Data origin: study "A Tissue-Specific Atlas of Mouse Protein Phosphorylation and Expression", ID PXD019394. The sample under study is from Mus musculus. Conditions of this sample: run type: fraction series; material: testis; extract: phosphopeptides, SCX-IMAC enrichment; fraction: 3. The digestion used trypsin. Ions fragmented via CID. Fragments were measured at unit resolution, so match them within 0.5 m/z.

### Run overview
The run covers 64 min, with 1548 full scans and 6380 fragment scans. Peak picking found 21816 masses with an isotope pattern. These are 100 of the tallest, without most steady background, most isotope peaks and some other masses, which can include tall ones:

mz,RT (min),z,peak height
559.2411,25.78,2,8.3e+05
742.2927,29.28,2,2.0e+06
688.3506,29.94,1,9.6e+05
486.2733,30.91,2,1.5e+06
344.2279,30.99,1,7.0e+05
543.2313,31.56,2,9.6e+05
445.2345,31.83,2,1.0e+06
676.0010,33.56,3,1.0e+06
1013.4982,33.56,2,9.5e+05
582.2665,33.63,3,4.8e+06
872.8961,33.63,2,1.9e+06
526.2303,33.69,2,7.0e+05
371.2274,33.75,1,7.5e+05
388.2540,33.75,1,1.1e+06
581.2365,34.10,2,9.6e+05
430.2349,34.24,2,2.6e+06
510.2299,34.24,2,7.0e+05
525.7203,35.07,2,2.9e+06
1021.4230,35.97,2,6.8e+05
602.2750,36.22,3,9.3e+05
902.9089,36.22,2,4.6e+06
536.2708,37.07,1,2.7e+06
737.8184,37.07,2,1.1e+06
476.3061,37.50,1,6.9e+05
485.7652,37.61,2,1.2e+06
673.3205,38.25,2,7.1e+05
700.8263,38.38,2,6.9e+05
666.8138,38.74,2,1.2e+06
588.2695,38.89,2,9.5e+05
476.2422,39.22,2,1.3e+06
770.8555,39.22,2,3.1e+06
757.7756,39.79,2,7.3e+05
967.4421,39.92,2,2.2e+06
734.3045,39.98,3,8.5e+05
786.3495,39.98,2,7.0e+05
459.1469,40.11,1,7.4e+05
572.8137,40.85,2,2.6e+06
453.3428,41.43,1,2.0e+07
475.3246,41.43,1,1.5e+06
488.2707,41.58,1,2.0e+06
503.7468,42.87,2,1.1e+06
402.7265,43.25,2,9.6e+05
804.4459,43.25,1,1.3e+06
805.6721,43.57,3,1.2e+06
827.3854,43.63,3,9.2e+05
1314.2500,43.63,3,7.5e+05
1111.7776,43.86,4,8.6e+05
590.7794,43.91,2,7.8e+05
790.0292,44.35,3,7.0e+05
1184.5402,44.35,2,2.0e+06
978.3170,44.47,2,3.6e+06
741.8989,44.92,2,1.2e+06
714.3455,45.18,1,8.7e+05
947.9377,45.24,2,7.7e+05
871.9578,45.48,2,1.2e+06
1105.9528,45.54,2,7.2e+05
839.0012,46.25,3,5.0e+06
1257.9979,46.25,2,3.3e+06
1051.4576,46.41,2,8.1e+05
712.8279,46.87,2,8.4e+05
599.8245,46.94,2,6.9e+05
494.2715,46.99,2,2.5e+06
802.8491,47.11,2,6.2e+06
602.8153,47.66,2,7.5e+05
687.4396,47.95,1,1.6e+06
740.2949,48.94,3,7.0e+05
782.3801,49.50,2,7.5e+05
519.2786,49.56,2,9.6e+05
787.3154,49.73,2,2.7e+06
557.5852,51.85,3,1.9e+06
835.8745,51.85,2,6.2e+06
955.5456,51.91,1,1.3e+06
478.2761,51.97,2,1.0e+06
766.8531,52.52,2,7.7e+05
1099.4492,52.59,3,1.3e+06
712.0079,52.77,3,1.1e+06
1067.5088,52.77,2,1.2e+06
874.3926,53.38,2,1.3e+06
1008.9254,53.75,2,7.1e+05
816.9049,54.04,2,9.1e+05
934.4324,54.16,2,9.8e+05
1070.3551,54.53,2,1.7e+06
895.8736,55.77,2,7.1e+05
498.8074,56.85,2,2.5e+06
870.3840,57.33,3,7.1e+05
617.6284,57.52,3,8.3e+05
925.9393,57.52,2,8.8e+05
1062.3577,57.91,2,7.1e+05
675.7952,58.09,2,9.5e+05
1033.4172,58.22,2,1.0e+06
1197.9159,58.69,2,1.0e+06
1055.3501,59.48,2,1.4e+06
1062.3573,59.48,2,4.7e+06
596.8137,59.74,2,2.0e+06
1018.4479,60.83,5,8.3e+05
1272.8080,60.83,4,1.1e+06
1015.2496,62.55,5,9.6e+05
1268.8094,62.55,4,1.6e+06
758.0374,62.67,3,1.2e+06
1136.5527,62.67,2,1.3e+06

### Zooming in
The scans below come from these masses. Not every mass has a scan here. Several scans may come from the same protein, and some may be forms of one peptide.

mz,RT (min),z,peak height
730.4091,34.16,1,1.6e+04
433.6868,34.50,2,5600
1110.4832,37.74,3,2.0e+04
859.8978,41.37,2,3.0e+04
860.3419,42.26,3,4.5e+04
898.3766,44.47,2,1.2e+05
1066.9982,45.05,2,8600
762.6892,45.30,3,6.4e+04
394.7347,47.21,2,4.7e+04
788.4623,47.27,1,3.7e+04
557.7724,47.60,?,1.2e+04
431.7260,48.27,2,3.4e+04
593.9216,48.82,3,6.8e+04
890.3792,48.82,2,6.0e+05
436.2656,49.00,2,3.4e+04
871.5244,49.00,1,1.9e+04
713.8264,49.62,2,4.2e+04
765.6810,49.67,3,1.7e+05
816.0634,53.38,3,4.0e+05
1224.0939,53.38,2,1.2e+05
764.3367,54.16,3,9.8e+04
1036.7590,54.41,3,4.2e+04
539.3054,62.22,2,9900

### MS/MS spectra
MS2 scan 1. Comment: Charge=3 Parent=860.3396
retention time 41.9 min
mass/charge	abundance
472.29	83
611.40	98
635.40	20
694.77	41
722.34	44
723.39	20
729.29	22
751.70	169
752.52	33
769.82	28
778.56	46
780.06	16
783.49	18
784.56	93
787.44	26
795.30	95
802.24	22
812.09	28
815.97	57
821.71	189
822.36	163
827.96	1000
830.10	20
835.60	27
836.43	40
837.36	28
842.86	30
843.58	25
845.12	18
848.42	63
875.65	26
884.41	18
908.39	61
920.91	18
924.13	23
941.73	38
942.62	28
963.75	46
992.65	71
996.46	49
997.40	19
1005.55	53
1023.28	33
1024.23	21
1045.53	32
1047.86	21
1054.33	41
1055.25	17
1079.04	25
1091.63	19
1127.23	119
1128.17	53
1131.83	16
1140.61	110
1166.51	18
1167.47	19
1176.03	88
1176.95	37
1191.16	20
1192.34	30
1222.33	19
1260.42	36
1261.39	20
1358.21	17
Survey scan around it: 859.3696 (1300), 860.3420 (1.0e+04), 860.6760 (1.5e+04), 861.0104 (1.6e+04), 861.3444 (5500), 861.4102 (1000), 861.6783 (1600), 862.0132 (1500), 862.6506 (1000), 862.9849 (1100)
Explained peaks:
ion	m/z
y4	472.29
y6 +SY	722.34
y8 +GE	908.39
y11++ +PTD	611.40
y12++ +S[+79.9663]	694.77
y13++ +L	751.70
y17++	992.65
y19++ +S[+79.9663]E	1140.61
y20++ +A	1176.03
y20+++	784.56
y21+++ +I	822.36
b14++	836.43
y15-H3PO4++	835.60
y20-H3PO4++	1127.23
b7-NH3	795.30
b11-H3PO4	1260.42
b14-H3PO4++	787.44
b15-H3PO4++	815.97
b17-H3PO4++	924.13
precursor-H3PO4+++	827.96
y6 iso1	723.39
b11-H3PO4 iso1	1261.39
Interpretation: DIAS[+79.9663]ETDEHLS[+79.9663]PTDGESYPVEK, probability 70% / DIASET[+79.9663]DEHLS[+79.9663]PTDGESYPVEK, probability 30%

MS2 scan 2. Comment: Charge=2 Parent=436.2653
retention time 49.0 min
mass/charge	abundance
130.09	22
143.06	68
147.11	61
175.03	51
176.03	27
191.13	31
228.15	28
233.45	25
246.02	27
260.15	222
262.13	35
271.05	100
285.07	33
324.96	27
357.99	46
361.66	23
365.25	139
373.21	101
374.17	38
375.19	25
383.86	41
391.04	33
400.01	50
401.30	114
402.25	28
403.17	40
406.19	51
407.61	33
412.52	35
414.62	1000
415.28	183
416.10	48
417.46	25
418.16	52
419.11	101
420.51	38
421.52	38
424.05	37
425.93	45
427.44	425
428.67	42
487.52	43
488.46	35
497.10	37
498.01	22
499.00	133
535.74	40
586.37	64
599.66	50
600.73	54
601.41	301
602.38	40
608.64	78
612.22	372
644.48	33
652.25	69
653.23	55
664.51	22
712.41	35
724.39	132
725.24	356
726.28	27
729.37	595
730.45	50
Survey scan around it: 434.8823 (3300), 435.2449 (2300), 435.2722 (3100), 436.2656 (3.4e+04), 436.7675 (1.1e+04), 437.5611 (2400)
Explained peaks:
ion	m/z
y1 +K	147.11
y2 +L	260.15
y3 +L	373.21
y5 +EV	601.41
y6 +Q	729.37
y6++	365.25
b1 +[+43.0058]-V	143.06
b2 +Q	271.05
b5 +EVL	612.22
b6 +L	725.24
precursor-H2O++	427.44
y5 iso1	602.38
b6 iso1	726.28
y6 iso1	730.45
Interpretation: [+43.0058]-VQEVLLK, probability 90%

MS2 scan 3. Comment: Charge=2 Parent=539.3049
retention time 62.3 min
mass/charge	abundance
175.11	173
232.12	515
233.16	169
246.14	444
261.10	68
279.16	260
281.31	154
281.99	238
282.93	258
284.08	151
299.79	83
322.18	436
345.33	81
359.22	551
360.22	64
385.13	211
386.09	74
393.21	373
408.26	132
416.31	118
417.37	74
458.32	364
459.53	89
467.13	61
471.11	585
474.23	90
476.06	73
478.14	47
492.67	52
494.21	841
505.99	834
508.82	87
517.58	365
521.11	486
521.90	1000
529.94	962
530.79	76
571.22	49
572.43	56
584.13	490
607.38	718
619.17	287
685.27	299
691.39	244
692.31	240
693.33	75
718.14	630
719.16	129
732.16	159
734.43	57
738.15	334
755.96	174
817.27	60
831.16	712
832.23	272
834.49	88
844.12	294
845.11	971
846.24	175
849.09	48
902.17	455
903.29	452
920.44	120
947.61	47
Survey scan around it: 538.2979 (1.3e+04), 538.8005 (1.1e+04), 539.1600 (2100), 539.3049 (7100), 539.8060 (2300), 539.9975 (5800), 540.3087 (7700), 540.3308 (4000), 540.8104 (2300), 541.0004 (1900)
Explained peaks:
ion	m/z
y1 +R	175.11
y2 +F	322.18
y3 +A	393.21
y4 +T	494.21
y5 +L	607.38
y7 +NI	834.49
y8 +L	947.61
y8++	474.23
b4	471.11
b5 +L	584.13
b6 +T	685.27
y4-H2O	476.06
y7-NH3	817.27
precursor-H2O++	529.94
Interpretation: [+43.0058]-SLNILTAFR, probability 90%

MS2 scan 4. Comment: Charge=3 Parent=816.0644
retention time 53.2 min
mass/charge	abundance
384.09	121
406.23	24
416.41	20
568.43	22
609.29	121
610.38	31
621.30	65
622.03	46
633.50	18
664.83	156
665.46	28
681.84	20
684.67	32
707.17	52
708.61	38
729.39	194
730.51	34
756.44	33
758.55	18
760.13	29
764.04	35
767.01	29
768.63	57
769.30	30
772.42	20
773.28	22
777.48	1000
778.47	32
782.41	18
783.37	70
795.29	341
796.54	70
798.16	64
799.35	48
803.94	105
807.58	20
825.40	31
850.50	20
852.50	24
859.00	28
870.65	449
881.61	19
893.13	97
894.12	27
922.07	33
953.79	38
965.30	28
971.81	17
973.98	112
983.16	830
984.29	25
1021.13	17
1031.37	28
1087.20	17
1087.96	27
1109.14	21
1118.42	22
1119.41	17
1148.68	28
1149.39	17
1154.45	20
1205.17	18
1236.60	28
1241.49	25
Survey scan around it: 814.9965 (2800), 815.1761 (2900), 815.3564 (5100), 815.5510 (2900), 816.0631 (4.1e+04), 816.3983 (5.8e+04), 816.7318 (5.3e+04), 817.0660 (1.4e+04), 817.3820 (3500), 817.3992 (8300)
Explained peaks:
ion	m/z
y4	406.23
y7 +PLL	729.39
y10 +SSQ	1031.37
y12 +PL	1241.49
y12++	621.30
y13++ +S	664.83
y16++ +PGA	777.48
y17++ +W	870.65
y20++ +PGA	983.16
b7	707.17
b8 +W	893.13
b11 +PGA	1118.42
y20-H2O++	973.98
b4-H3PO4	384.09
b7-H3PO4	609.29
b18-H3PO4++	859.00
b16++ or b8-H3PO4	795.29
b7-H3PO4 iso1	610.38
y7 iso1	730.51
b8 iso1	894.12
b11 iso1	1119.41
Interpretation: S[+79.9663]QSVPGAWPGASPLSSQPLLGSSR, probability 60% / SQS[+79.9663]VPGAWPGASPLSSQPLLGSSR, probability 25%

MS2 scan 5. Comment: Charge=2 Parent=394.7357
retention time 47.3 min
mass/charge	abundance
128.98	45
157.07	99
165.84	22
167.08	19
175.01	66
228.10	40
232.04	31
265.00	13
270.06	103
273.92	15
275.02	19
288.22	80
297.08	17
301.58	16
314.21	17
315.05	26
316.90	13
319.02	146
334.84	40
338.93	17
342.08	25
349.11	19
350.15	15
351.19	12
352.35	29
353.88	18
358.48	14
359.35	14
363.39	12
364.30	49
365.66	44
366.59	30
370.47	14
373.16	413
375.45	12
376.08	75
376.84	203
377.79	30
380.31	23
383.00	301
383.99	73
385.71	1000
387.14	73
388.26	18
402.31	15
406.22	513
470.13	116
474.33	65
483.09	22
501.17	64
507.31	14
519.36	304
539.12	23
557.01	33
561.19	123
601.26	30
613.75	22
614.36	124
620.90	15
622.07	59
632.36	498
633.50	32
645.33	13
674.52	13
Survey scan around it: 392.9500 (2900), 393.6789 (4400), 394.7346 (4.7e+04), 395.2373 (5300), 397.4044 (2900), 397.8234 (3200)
Explained peaks:
ion	m/z
y1 +R	175.01
y2 +G	232.04
y3 +S	319.02
y4 +S	406.22
y5 +L	519.36
y6 +L	632.36
b1 +[+43.0058]-I	157.07
b2 +L	270.06
b3 +L	383.00
b4 +S	470.13
b6 +SG	614.36
y5-H2O	501.17
b5-H2O	539.12
a1	128.98
precursor-H2O++	385.71
b3 iso1	383.99
y6 iso1	633.50
Interpretation: [+43.0058]-ILLSSGR, probability 90%

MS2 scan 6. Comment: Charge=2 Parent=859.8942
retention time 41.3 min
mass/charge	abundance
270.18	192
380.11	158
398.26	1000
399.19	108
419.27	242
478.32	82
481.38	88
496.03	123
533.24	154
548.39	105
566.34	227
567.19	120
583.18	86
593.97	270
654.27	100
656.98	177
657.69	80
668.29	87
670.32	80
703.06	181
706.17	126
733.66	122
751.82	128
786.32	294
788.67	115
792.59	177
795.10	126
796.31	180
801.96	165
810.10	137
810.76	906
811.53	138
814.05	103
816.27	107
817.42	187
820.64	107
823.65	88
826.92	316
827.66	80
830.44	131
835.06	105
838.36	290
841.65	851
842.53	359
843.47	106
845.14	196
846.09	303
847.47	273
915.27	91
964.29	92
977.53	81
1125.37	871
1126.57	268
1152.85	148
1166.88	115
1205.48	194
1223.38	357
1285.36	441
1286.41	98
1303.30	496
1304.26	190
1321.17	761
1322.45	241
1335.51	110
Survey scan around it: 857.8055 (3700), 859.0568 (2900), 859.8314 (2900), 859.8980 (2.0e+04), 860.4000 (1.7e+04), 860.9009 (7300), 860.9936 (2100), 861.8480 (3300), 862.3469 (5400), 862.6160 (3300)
Explained peaks:
ion	m/z
y4	398.26
y7 +AST	656.98
y8 +E	786.32
y9 +E	915.27
y11 +PL	1125.37
y13 +PL	1335.51
y13++	668.29
y14++ +S[+79.9663]	751.82
b5	593.97
b12	1321.17
y4-H2O	380.11
b5-H3PO4	496.03
b7-H3PO4	706.17
b9-H3PO4	964.29
b12-H3PO4	1223.38
b12-H2O	1303.30
precursor-H3PO4++	810.76
y4 iso1	399.19
y11 iso1	1126.57
b12-H2O iso1	1304.26
Interpretation: TDS[+79.9663]PLPLEEASTPPGK, probability 95%

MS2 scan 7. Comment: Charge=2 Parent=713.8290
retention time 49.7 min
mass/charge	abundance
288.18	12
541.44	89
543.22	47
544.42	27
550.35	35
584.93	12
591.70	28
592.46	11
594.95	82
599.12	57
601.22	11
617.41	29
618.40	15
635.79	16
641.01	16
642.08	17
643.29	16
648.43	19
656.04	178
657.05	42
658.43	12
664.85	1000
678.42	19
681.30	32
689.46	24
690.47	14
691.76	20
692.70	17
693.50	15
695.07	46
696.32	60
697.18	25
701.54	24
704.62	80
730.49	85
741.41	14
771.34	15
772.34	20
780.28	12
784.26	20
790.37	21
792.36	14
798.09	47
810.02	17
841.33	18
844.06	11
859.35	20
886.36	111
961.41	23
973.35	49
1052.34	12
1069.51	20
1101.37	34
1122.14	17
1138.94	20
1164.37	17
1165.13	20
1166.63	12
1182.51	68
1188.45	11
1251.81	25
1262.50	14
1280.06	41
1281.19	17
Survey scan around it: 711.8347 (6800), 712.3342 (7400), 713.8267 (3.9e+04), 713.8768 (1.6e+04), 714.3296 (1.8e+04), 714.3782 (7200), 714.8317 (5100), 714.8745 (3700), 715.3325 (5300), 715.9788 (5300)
Explained peaks:
ion	m/z
y5	617.41
y6 +I	730.49
y8 +NE	973.35
y9 +Q	1101.37
y10++ +S	594.95
b6-H3PO4	599.12
b11-H3PO4	1182.51
precursor-H3PO4++	664.85
y5 iso1	618.40
Interpretation: S[+79.9663]ASQNEIEDLIK, probability 95%

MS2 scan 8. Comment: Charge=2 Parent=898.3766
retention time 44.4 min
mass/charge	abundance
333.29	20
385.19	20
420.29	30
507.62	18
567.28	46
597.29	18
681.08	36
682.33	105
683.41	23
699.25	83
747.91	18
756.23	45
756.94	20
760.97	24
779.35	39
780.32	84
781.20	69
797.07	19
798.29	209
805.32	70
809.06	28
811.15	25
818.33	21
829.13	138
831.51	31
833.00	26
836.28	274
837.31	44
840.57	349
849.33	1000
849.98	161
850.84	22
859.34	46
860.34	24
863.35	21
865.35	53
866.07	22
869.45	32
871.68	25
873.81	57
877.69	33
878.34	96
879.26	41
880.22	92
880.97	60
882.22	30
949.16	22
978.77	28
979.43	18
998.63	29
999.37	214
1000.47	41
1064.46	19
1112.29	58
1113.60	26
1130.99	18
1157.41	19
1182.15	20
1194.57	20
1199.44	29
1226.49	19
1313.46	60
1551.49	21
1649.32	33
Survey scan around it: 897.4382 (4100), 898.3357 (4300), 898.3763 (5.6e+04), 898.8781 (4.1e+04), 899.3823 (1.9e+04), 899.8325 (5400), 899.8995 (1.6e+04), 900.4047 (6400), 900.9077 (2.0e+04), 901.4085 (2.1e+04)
Explained peaks:
ion	m/z
y4	420.29
y5 +F	567.28
y6 +D	682.33
y7 +M[+15.9949]	829.13
y9 +VA	999.37
y10 +L	1112.29
y11 +S	1199.44
y12 +N	1313.46
y14++ +S[+79.9663]E	805.32
y7-H2O	811.15
y14-H3PO4++	756.23
b4-H3PO4	385.19
b7-H3PO4	699.25
b7-H2O	779.35
b7-NH3	780.32
b8-H3PO4	798.29
b8-H2O	878.34
b9-H3PO4	869.45
b15-H3PO4	1551.49
precursor-H3PO4++	849.33
y6 iso1	683.41
y9 iso1	1000.47
Interpretation: SVS[+79.9663]ENSLVAM[+15.9949]DFSGEK, probability 95%

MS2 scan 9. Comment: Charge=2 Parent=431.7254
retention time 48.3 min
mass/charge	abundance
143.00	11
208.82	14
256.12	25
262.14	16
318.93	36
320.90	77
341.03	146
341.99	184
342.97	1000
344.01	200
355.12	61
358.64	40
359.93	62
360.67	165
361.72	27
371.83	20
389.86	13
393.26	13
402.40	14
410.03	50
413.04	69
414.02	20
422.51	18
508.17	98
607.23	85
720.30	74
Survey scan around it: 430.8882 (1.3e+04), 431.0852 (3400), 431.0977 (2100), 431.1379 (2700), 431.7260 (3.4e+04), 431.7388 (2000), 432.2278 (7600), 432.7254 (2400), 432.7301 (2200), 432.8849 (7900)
Explained peaks:
ion	m/z
y2 +SR	262.14
y4 +DM	508.17
y5 +V	607.23
y6 +L	720.30
y6++	360.67
b1 +[+43.0058]-V	143.00
b2 +L	256.12
b3 +V	355.12
Interpretation: [+43.0058]-VLVDMSR, probability 90%

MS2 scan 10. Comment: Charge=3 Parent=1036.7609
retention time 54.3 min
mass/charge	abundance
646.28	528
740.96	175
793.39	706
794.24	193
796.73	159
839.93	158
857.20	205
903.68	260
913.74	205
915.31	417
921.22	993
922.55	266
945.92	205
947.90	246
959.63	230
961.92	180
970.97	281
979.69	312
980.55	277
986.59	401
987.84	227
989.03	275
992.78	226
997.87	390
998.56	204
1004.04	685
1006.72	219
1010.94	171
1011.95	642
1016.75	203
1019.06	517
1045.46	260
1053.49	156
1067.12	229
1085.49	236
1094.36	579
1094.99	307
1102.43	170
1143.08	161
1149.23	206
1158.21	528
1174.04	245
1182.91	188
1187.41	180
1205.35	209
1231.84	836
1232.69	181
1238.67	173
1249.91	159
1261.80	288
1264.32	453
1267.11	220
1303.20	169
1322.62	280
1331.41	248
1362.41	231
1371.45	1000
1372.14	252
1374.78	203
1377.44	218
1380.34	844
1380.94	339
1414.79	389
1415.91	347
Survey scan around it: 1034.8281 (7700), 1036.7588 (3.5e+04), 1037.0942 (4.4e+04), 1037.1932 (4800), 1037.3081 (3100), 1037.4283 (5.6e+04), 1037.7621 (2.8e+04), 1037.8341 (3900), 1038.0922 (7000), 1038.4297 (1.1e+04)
Explained peaks:
ion	m/z
y6	646.28
y7 +F	793.39
y8 +K	921.22
y11 +TEL	1264.32
y12 +I	1377.44
y16++	903.68
y20++	1102.43
y26+++	998.56
b11	1303.20
b19++	1094.36
b20++ +K	1158.21
b21++ +F	1231.84
b24++ +PSI	1380.34
y20-H3PO4++	1053.49
b11-H3PO4	1205.35
b18-H3PO4++	989.03
b19-H3PO4++	1045.46
b19-H2O++	1085.49
b21-H3PO4++	1182.91
b24-H3PO4++	1331.41
precursor-H3PO4+++	1004.04
y7 iso1	794.24
Interpretation: DTYS[+79.9663]DRSGSSS[+79.9663]PDSEITELKFPSISQD, probability 20% / DT[+79.9663]YSDRSGSSS[+79.9663]PDSEITELKFPSISQD, probability 10% / DTYS[+79.9663]DRSGS[+79.9663]SSPDSEITELKFPSISQD, probability 5% / DTYSDRS[+79.9663]GSSS[+79.9663]PDSEITELKFPSISQD, probability 5% / something else, probability 60%

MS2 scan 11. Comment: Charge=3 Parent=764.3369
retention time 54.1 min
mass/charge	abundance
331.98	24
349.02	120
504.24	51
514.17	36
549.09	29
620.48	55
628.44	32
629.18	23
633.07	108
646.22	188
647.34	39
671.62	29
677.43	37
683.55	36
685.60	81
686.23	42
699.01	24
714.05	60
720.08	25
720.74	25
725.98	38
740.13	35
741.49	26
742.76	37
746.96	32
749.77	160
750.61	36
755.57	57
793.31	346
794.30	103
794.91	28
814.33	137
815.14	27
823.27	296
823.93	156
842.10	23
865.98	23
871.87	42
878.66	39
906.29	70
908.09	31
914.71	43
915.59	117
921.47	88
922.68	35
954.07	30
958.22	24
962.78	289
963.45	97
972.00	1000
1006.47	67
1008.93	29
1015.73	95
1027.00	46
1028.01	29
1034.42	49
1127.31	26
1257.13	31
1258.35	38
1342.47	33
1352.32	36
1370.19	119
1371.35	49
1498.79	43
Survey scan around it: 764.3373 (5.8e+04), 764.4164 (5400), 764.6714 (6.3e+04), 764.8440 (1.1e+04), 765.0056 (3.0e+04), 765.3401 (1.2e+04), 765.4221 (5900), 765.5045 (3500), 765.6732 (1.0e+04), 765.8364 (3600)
Explained peaks:
ion	m/z
y3 +SQD	349.02
y5 +SI	549.09
y6 +P	646.22
y7 +F	793.31
y8 +K	921.47
y9 +L	1034.42
y11++ +TE	633.07
b10++	514.17
b13++ +TEL	685.60
b14++ +K	749.77
b16++ +FP	871.87
b17++ +S	915.59
b18++ +I	972.00
b19++ +S	1015.73
y3-NH3	331.98
b15-H2O++	814.33
b18-H2O++	962.78
b15++ or b16-H3PO4++	823.27
y6 iso1	647.34
y7 iso1	794.30
Interpretation: SGSSS[+79.9663]PDSEITELKFPSISQD, probability 55% / SGSS[+79.9663]SPDSEITELKFPSISQD, probability 15% / S[+79.9663]GSSSPDSEITELKFPSISQD, probability 10% / SGS[+79.9663]SSPDSEITELKFPSISQD, probability 10%

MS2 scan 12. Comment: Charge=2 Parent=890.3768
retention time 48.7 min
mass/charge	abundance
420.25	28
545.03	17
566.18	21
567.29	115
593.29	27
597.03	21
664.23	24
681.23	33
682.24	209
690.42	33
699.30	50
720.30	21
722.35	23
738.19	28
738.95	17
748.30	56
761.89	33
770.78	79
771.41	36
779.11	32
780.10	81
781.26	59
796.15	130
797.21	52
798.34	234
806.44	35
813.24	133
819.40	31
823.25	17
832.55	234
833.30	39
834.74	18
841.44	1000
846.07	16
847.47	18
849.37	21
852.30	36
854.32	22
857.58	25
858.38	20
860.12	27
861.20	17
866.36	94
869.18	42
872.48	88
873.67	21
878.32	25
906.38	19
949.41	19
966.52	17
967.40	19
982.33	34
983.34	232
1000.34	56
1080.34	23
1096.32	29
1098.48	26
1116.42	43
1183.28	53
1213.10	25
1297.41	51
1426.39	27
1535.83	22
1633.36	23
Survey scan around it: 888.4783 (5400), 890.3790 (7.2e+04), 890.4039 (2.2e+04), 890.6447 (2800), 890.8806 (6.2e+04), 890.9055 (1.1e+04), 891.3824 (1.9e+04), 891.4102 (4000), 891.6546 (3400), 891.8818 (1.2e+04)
Relative to scan 8, this peptide measures about 16.00 Da lighter. Shared peaks include scan 8's y4, y5 and y6. Moved by the same mass: scan 8's y7 to 813.24, y9 to 983.34.
Explained peaks:
ion	m/z
y4	420.25
y5 +F	567.29
y6 +D	682.24
y7 +M	813.24
y9 +VA	983.34
b5	597.03
b9	967.40
b10 +M	1098.48
y6-H2O	664.23
y7-NH3	796.15
y8-H2O	866.36
y14-H3PO4++	748.30
b7-H3PO4	699.30
b7-H2O	779.11
b7-NH3	780.10
b8-H3PO4	798.34
b8-H2O	878.32
b9-H2O	949.41
b10-H3PO4	1000.34
b10-H2O	1080.34
precursor-H3PO4++	841.44
Interpretation: SVS[+79.9663]ENSLVAMDFSGEK, probability 80% / S[+79.9663]VSENSLVAMDFSGEK, probability 15%

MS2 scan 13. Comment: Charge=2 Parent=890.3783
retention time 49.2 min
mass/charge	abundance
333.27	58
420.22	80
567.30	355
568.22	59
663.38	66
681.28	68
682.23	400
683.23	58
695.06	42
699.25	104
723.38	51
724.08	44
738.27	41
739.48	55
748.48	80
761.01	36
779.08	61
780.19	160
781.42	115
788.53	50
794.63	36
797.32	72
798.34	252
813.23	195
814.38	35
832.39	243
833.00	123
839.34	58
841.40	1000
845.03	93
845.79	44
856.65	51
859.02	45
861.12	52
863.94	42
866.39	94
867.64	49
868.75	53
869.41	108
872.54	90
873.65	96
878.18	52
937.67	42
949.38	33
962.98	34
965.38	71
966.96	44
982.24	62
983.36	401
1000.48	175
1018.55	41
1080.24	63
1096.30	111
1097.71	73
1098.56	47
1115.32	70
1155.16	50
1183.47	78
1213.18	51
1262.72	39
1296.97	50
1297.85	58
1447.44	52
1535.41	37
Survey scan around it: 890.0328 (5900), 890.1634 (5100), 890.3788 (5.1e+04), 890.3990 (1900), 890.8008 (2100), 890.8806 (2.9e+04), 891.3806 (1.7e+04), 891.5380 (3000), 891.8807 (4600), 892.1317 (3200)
Relative to scan 8, the neutral mass is about 16.00 Da lighter. The peaks in common include that scan's y4, y5 and y6. Shifted by that mass: that scan's y7 to 813.23, y9 to 983.36, y10 to 1096.30, y11 to 1183.47.
Explained peaks:
ion	m/z
y3 +GEK	333.27
y4 +S	420.22
y5 +F	567.30
y6 +D	682.23
y7 +M	813.23
y9 +VA	983.36
y10 +L	1096.30
y11 +S	1183.47
b13	1447.44
y8-H2O	866.39
y9-H2O	965.38
y14-H3PO4++	748.48
b7-H3PO4	699.25
b7-H2O	779.08
b7-NH3	780.19
b8-H3PO4	798.34
b8-H2O	878.18
b9-H3PO4	869.41
b9-H2O	949.38
b10-H3PO4	1000.48
b10-H2O	1080.24
b11-H3PO4	1115.32
b15-H3PO4	1535.41
precursor-H3PO4++	841.40
y5 iso1	568.22
y6 iso1	683.23
y7 iso1	814.38
Interpretation: SVS[+79.9663]ENSLVAMDFSGEK, probability 65% / S[+79.9663]VSENSLVAMDFSGEK, probability 30%

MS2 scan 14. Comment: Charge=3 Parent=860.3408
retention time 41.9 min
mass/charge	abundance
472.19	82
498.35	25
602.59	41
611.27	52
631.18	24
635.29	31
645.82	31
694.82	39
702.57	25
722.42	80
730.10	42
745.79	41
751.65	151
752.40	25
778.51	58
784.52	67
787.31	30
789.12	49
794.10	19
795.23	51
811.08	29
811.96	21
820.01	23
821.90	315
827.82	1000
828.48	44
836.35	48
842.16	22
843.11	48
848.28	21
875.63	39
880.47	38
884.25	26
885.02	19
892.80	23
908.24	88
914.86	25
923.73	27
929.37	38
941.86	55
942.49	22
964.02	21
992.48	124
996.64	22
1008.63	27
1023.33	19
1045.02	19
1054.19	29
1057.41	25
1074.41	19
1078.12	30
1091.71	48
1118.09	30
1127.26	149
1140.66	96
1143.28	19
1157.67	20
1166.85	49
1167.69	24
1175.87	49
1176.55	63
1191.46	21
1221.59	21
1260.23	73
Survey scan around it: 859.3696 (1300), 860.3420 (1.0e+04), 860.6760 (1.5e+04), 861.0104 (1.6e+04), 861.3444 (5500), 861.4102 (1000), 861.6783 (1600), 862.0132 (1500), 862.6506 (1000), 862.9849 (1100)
Explained peaks:
ion	m/z
y4	472.19
y5 +Y	635.29
y6 +S	722.42
y8 +GE	908.24
y9 +D	1023.33
y11 +PT	1221.59
y11++	611.27
y12++ +S[+79.9663]	694.82
y13++ +L	751.65
y14++ +H	820.01
y16++ +DE	941.86
y17++ +T	992.48
y19++ +S[+79.9663]E	1140.66
y20++ +A	1175.87
y21+++ +I	821.90
b10	1191.46
b14++	836.35
b16++ +GE	929.37
y12-H3PO4++	645.82
y20-H3PO4++	1127.26
b14-H3PO4++	787.31
b16-H3PO4++	880.47
b17-H3PO4++	923.73
precursor-H3PO4+++	827.82
Interpretation: DIAS[+79.9663]ETDEHLS[+79.9663]PTDGESYPVEK, probability 95%

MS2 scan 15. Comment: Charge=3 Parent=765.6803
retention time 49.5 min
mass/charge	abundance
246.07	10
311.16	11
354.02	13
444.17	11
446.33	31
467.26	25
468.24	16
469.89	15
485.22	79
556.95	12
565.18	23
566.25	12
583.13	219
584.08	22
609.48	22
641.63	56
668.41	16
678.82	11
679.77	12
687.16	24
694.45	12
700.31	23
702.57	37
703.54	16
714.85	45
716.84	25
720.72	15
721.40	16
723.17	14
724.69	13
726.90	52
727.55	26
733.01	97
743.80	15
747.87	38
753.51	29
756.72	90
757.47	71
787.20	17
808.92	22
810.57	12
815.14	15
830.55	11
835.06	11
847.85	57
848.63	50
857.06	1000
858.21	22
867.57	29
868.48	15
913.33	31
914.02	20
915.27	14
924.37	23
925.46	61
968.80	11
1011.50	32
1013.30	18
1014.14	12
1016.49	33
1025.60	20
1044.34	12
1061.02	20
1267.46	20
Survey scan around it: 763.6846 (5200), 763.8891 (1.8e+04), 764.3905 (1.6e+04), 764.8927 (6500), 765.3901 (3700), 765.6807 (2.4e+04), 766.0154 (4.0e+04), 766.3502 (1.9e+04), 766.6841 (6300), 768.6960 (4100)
Explained peaks:
ion	m/z
y4	446.33
y5 +Y	609.48
y8 +GSN	867.57
y9 +G	924.37
y10 +S	1011.50
y17++	857.06
b5	583.13
b14++	714.85
b18++	925.46
b5-H3PO4	485.22
b5-H2O	565.18
b20-H2O++	1016.49
precursor-H3PO4+++	733.01
b5-H2O iso1	566.25
b5 iso1	584.08
y8 iso1	868.48
Interpretation: SS[+79.9663]SQIPEGFGLTSGGSNYSLAR, probability 45% / SSS[+79.9663]QIPEGFGLTSGGSNYSLAR, probability 40% / S[+79.9663]SSQIPEGFGLTSGGSNYSLAR, probability 15%

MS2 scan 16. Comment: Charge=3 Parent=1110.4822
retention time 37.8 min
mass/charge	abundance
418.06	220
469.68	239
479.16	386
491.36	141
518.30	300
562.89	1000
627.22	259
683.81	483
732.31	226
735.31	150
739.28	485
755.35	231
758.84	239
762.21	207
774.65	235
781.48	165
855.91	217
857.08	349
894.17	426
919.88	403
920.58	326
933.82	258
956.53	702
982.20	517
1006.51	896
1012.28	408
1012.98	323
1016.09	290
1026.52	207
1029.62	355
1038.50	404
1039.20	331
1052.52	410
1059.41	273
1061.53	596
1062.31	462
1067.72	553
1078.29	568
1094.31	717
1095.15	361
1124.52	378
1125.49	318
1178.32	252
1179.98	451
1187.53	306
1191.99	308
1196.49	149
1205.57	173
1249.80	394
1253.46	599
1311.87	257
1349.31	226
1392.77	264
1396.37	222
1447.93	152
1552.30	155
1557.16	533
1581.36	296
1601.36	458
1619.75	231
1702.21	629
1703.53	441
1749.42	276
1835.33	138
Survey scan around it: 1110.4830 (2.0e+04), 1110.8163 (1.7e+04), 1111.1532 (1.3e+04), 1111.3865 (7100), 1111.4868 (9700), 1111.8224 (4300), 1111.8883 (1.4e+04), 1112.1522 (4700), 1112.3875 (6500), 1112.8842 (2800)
Explained peaks:
ion	m/z
y4	418.06
y7 +SQE	762.21
y9 +PP	956.53
y11 +PA	1124.52
y11++	562.89
y12 +E	1253.46
y12++	627.22
y13++ +I	683.81
y17++	855.91
y19++ +GA	919.88
y25++	1191.99
b13	1349.31
b17	1619.75
b22++	1039.20
b25++ +EPA	1187.53
b8-H3PO4	735.31
b21-H3PO4++	933.82
b21++ or y21-H2O++	982.20
precursor-H3PO4+++	1078.29
y11 iso1	1125.49
Interpretation: GEGES[+79.9663]PPVNGTDEAAGATGDAIEPAPPSQEAEAK, probability 85% / something else, probability 15%

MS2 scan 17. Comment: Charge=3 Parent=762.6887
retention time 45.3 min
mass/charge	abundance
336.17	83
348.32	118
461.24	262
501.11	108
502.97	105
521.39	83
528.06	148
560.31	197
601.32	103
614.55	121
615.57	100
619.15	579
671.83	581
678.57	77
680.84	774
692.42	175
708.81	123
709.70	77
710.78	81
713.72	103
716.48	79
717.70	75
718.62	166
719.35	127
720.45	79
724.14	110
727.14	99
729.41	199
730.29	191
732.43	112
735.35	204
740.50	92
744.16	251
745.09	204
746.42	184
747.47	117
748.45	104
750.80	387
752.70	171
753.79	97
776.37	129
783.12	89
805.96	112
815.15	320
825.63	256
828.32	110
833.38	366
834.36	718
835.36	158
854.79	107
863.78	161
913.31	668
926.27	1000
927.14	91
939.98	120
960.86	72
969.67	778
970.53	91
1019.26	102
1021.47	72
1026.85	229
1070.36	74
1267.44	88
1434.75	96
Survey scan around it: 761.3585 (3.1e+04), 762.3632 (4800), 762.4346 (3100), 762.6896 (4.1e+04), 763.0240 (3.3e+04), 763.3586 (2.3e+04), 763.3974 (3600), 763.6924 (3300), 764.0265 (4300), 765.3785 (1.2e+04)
Explained peaks:
ion	m/z
y4	461.24
y5 +V	560.31
y7 +SE	776.37
y8 +G	833.38
y13++	680.84
y16++ +PPL	834.36
b6	619.15
b9 +PPL	926.27
b12 +PED	1267.44
b14++ +GE	727.14
b17++ +GSE	863.78
b18++ +V	913.31
b19++ +I	969.67
b20++ +N	1026.85
b21++ +S	1070.36
y13-H2O++	671.83
b9-H3PO4	828.32
b11-H3PO4++	528.06
b14-H3PO4++	678.57
b16-H3PO4++	750.80
b17-H3PO4++	815.15
b17-H2O++	854.79
b19-H2O++	960.86
b21-H3PO4++	1021.47
b9 iso1	927.14
Interpretation: SPGS[+79.9663]PLPPLPEDGEGSEVINSK, probability 65% / S[+79.9663]PGSPLPPLPEDGEGSEVINSK, probability 25%

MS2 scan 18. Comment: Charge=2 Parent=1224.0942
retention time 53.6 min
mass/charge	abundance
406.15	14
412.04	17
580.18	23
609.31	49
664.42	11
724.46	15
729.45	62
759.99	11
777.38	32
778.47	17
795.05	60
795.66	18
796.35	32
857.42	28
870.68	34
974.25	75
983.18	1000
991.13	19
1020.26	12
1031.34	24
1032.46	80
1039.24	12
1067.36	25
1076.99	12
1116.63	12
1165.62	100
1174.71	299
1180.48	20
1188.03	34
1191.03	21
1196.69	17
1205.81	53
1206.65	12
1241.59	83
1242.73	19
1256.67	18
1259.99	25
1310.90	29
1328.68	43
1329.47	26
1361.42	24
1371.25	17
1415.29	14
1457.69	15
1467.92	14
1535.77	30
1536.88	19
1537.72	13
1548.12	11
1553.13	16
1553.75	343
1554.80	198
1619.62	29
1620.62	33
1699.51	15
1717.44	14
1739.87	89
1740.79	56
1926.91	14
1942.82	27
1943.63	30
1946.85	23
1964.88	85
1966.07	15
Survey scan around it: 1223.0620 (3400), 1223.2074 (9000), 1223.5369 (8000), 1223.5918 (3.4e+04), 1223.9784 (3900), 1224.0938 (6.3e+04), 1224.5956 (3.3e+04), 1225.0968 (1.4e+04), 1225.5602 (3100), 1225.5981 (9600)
Explained peaks:
ion	m/z
y4	406.15
y7 +PLL	729.45
y8 +Q	857.42
y10 +SS	1031.34
y12 +PL	1241.59
y13 +S	1328.68
y16 +PGA	1553.75
y16++	777.38
y17 +W	1739.87
y17++	870.68
y20 +PGA	1964.88
y20++	983.18
y21++ +V	1032.46
y16-H2O	1535.77
y20-H2O	1946.85
b7-H3PO4	609.31
b17-H3PO4	1619.62
b20-H3PO4	1942.82
precursor-H3PO4++	1174.71
y12 iso1	1242.73
y16 iso1	1554.80
b17-H3PO4 iso1	1620.62
y17 iso1	1740.79
b20-H3PO4 iso1	1943.63
y20 iso1	1966.07
Interpretation: S[+79.9663]QSVPGAWPGASPLSSQPLLGSSR with an M+1 precursor, probability 70% / SQS[+79.9663]VPGAWPGASPLSSQPLLGSSR with an M+1 precursor, probability 20%

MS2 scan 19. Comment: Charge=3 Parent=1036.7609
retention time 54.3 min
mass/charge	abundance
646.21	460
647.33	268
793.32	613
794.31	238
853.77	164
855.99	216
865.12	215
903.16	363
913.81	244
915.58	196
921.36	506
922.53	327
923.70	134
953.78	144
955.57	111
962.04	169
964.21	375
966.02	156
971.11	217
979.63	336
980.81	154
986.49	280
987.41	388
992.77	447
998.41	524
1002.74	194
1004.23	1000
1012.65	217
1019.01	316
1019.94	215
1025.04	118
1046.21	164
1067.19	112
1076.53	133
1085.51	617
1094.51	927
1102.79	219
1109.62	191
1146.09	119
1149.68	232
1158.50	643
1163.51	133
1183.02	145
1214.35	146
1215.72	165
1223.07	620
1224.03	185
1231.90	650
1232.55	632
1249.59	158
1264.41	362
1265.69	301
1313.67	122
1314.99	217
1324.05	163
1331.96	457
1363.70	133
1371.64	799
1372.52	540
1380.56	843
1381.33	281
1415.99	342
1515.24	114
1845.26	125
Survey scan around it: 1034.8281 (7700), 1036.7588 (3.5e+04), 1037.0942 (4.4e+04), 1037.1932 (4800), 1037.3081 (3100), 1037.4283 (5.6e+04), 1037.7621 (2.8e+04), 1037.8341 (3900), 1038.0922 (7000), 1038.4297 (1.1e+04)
Explained peaks:
ion	m/z
y6	646.21
y7 +F	793.32
y8 +K	921.36
y10 +EL	1163.51
y11 +T	1264.41
y16++	903.16
y17++ +S[+79.9663]	987.41
y20++ +GSS	1102.79
y21++ +S	1146.09
y26+++	998.41
b13	1515.24
b19++	1094.51
b20++ +K	1158.50
b21++ +F	1231.90
b23++ +PS	1324.05
b24++ +I	1380.56
y19-H3PO4++	1025.04
b16-H2O++	913.81
b19-H2O++	1085.51
b20-H3PO4++	1109.62
b21-H3PO4++	1183.02
b21-H2O++	1223.07
b23-H2O++	1314.99
b24-H3PO4++	1331.96
b24-H2O++	1371.64
precursor-H3PO4+++	1004.23
y7 iso1	794.31
y8 iso1	922.53
Interpretation: DT[+79.9663]YSDRSGSSS[+79.9663]PDSEITELKFPSISQD, probability 20% / DTYS[+79.9663]DRSGSSS[+79.9663]PDSEITELKFPSISQD, probability 20% / DTY[+79.9663]SDRSGSSS[+79.9663]PDSEITELKFPSISQD, probability 10% / DT[+79.9663]YSDRSGS[+79.9663]SSPDSEITELKFPSISQD, probability 5% / something else, probability 45%

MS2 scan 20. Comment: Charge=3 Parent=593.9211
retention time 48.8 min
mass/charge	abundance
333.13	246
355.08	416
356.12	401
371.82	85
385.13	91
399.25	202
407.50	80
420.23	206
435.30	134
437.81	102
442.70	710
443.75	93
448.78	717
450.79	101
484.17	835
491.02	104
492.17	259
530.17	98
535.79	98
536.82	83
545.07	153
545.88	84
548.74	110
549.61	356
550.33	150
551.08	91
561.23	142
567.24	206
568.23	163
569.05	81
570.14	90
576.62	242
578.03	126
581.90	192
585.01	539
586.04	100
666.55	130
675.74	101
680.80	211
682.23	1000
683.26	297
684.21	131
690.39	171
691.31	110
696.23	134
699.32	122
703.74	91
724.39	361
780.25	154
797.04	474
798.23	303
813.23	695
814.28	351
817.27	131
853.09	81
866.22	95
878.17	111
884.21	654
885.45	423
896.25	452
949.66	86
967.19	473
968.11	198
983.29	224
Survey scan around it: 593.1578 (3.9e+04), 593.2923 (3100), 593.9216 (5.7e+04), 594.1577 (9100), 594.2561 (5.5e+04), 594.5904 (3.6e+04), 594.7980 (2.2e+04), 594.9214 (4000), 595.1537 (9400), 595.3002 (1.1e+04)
Relative to scan 8, this peptide measures about 16.00 Da lighter. Recurring here: scan 8's y4, y5 and y6. Moved by the same mass: that scan's y7 to 813.23, y9 to 983.29.
Explained peaks:
ion	m/z
y3 +GEK	333.13
y4 +S	420.23
y5 +F	567.24
y6 +D	682.23
y7 +M	813.23
y7++	407.50
y8 +A	884.21
y8++	442.70
y9 +V	983.29
y9++	492.17
y10++ +L	548.74
b7	797.04
b8 +V	896.25
b8++	448.78
b9 +A	967.19
b9++	484.17
b10++ +M	549.61
b12++ +DF	680.80
b13++ +S	724.39
b15++ +GE	817.27
b4-H3PO4	385.13
b7-H3PO4	699.32
b9-H3PO4++	435.30
b14-H3PO4++	703.74
precursor-H3PO4+++	561.23
y6 iso1	683.26
b7 iso1	798.23
y7 iso1	814.28
b9 iso1	968.11
Interpretation: S[+79.9663]VSENSLVAMDFSGEK, probability 50% / SVS[+79.9663]ENSLVAMDFSGEK, probability 45%

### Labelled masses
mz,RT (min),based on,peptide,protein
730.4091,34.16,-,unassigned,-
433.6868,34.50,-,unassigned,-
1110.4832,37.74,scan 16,GEGES[+79.9663]PPVNGTDEAAGATGDAIEPAPPSQEAEAK,Marcksl1
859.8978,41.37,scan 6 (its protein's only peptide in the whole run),TDS[+79.9663]PLPLEEASTPPGK,Tmem115 (rests on one peptide)
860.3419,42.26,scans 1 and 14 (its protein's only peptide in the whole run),DIAS[+79.9663]ETDEHLS[+79.9663]PTDGESYPVEK,Akap17b (rests on one peptide)
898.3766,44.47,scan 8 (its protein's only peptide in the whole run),SVS[+79.9663]ENSLVAM[+15.9949]DFSGEK,Grb14 (rests on one peptide)
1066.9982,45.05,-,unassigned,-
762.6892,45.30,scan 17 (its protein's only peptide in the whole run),SPGS[+79.9663]PLPPLPEDGEGSEVINSK (site uncertain),Lin37 (rests on one peptide)
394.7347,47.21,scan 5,[+43.0058]-ILLSSGR,Cct2
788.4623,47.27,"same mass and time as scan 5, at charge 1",[+43.0058]-ILLSSGR,Cct2
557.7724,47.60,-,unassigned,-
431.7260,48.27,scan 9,[+43.0058]-VLVDMSR,Cct2
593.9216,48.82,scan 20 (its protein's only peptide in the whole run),S[+79.9663]VSENSLVAMDFSGEK (site uncertain),Grb14 (rests on one peptide)
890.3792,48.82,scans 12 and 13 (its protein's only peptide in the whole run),SVS[+79.9663]ENSLVAMDFSGEK (site uncertain),Grb14 (rests on one peptide)
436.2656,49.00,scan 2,[+43.0058]-VQEVLLK,Hyou1
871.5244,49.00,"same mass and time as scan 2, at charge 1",[+43.0058]-VQEVLLK,Hyou1
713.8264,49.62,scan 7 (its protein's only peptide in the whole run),S[+79.9663]ASQNEIEDLIK,Spag17 (rests on one peptide)
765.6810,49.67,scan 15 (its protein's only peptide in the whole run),SS[+79.9663]SQIPEGFGLTSGGSNYSLAR (site uncertain),Wdr7 (rests on one peptide)
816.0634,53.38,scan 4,S[+79.9663]QSVPGAWPGASPLSSQPLLGSSR (site uncertain),Tns1
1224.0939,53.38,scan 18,S[+79.9663]QSVPGAWPGASPLSSQPLLGSSR with an M+1 precursor (site uncertain),Tns1
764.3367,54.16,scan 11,SGSSS[+79.9663]PDSEITELKFPSISQD (site uncertain),Ctps1
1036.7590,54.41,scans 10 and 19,DT[+79.9663]YSDRSGSSS[+79.9663]PDSEITELKFPSISQD (only a guess),"Ctps1, if the peptide is right"
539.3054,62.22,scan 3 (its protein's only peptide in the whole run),[+43.0058]-SLNILTAFR,Erp29 (rests on one peptide)

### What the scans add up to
- Scans 5 and 9: 2 peptides of T-complex protein 1 subunit beta (Cct2, P80314). These scans cover residues 51-57 and 83-89 of its 535 residues.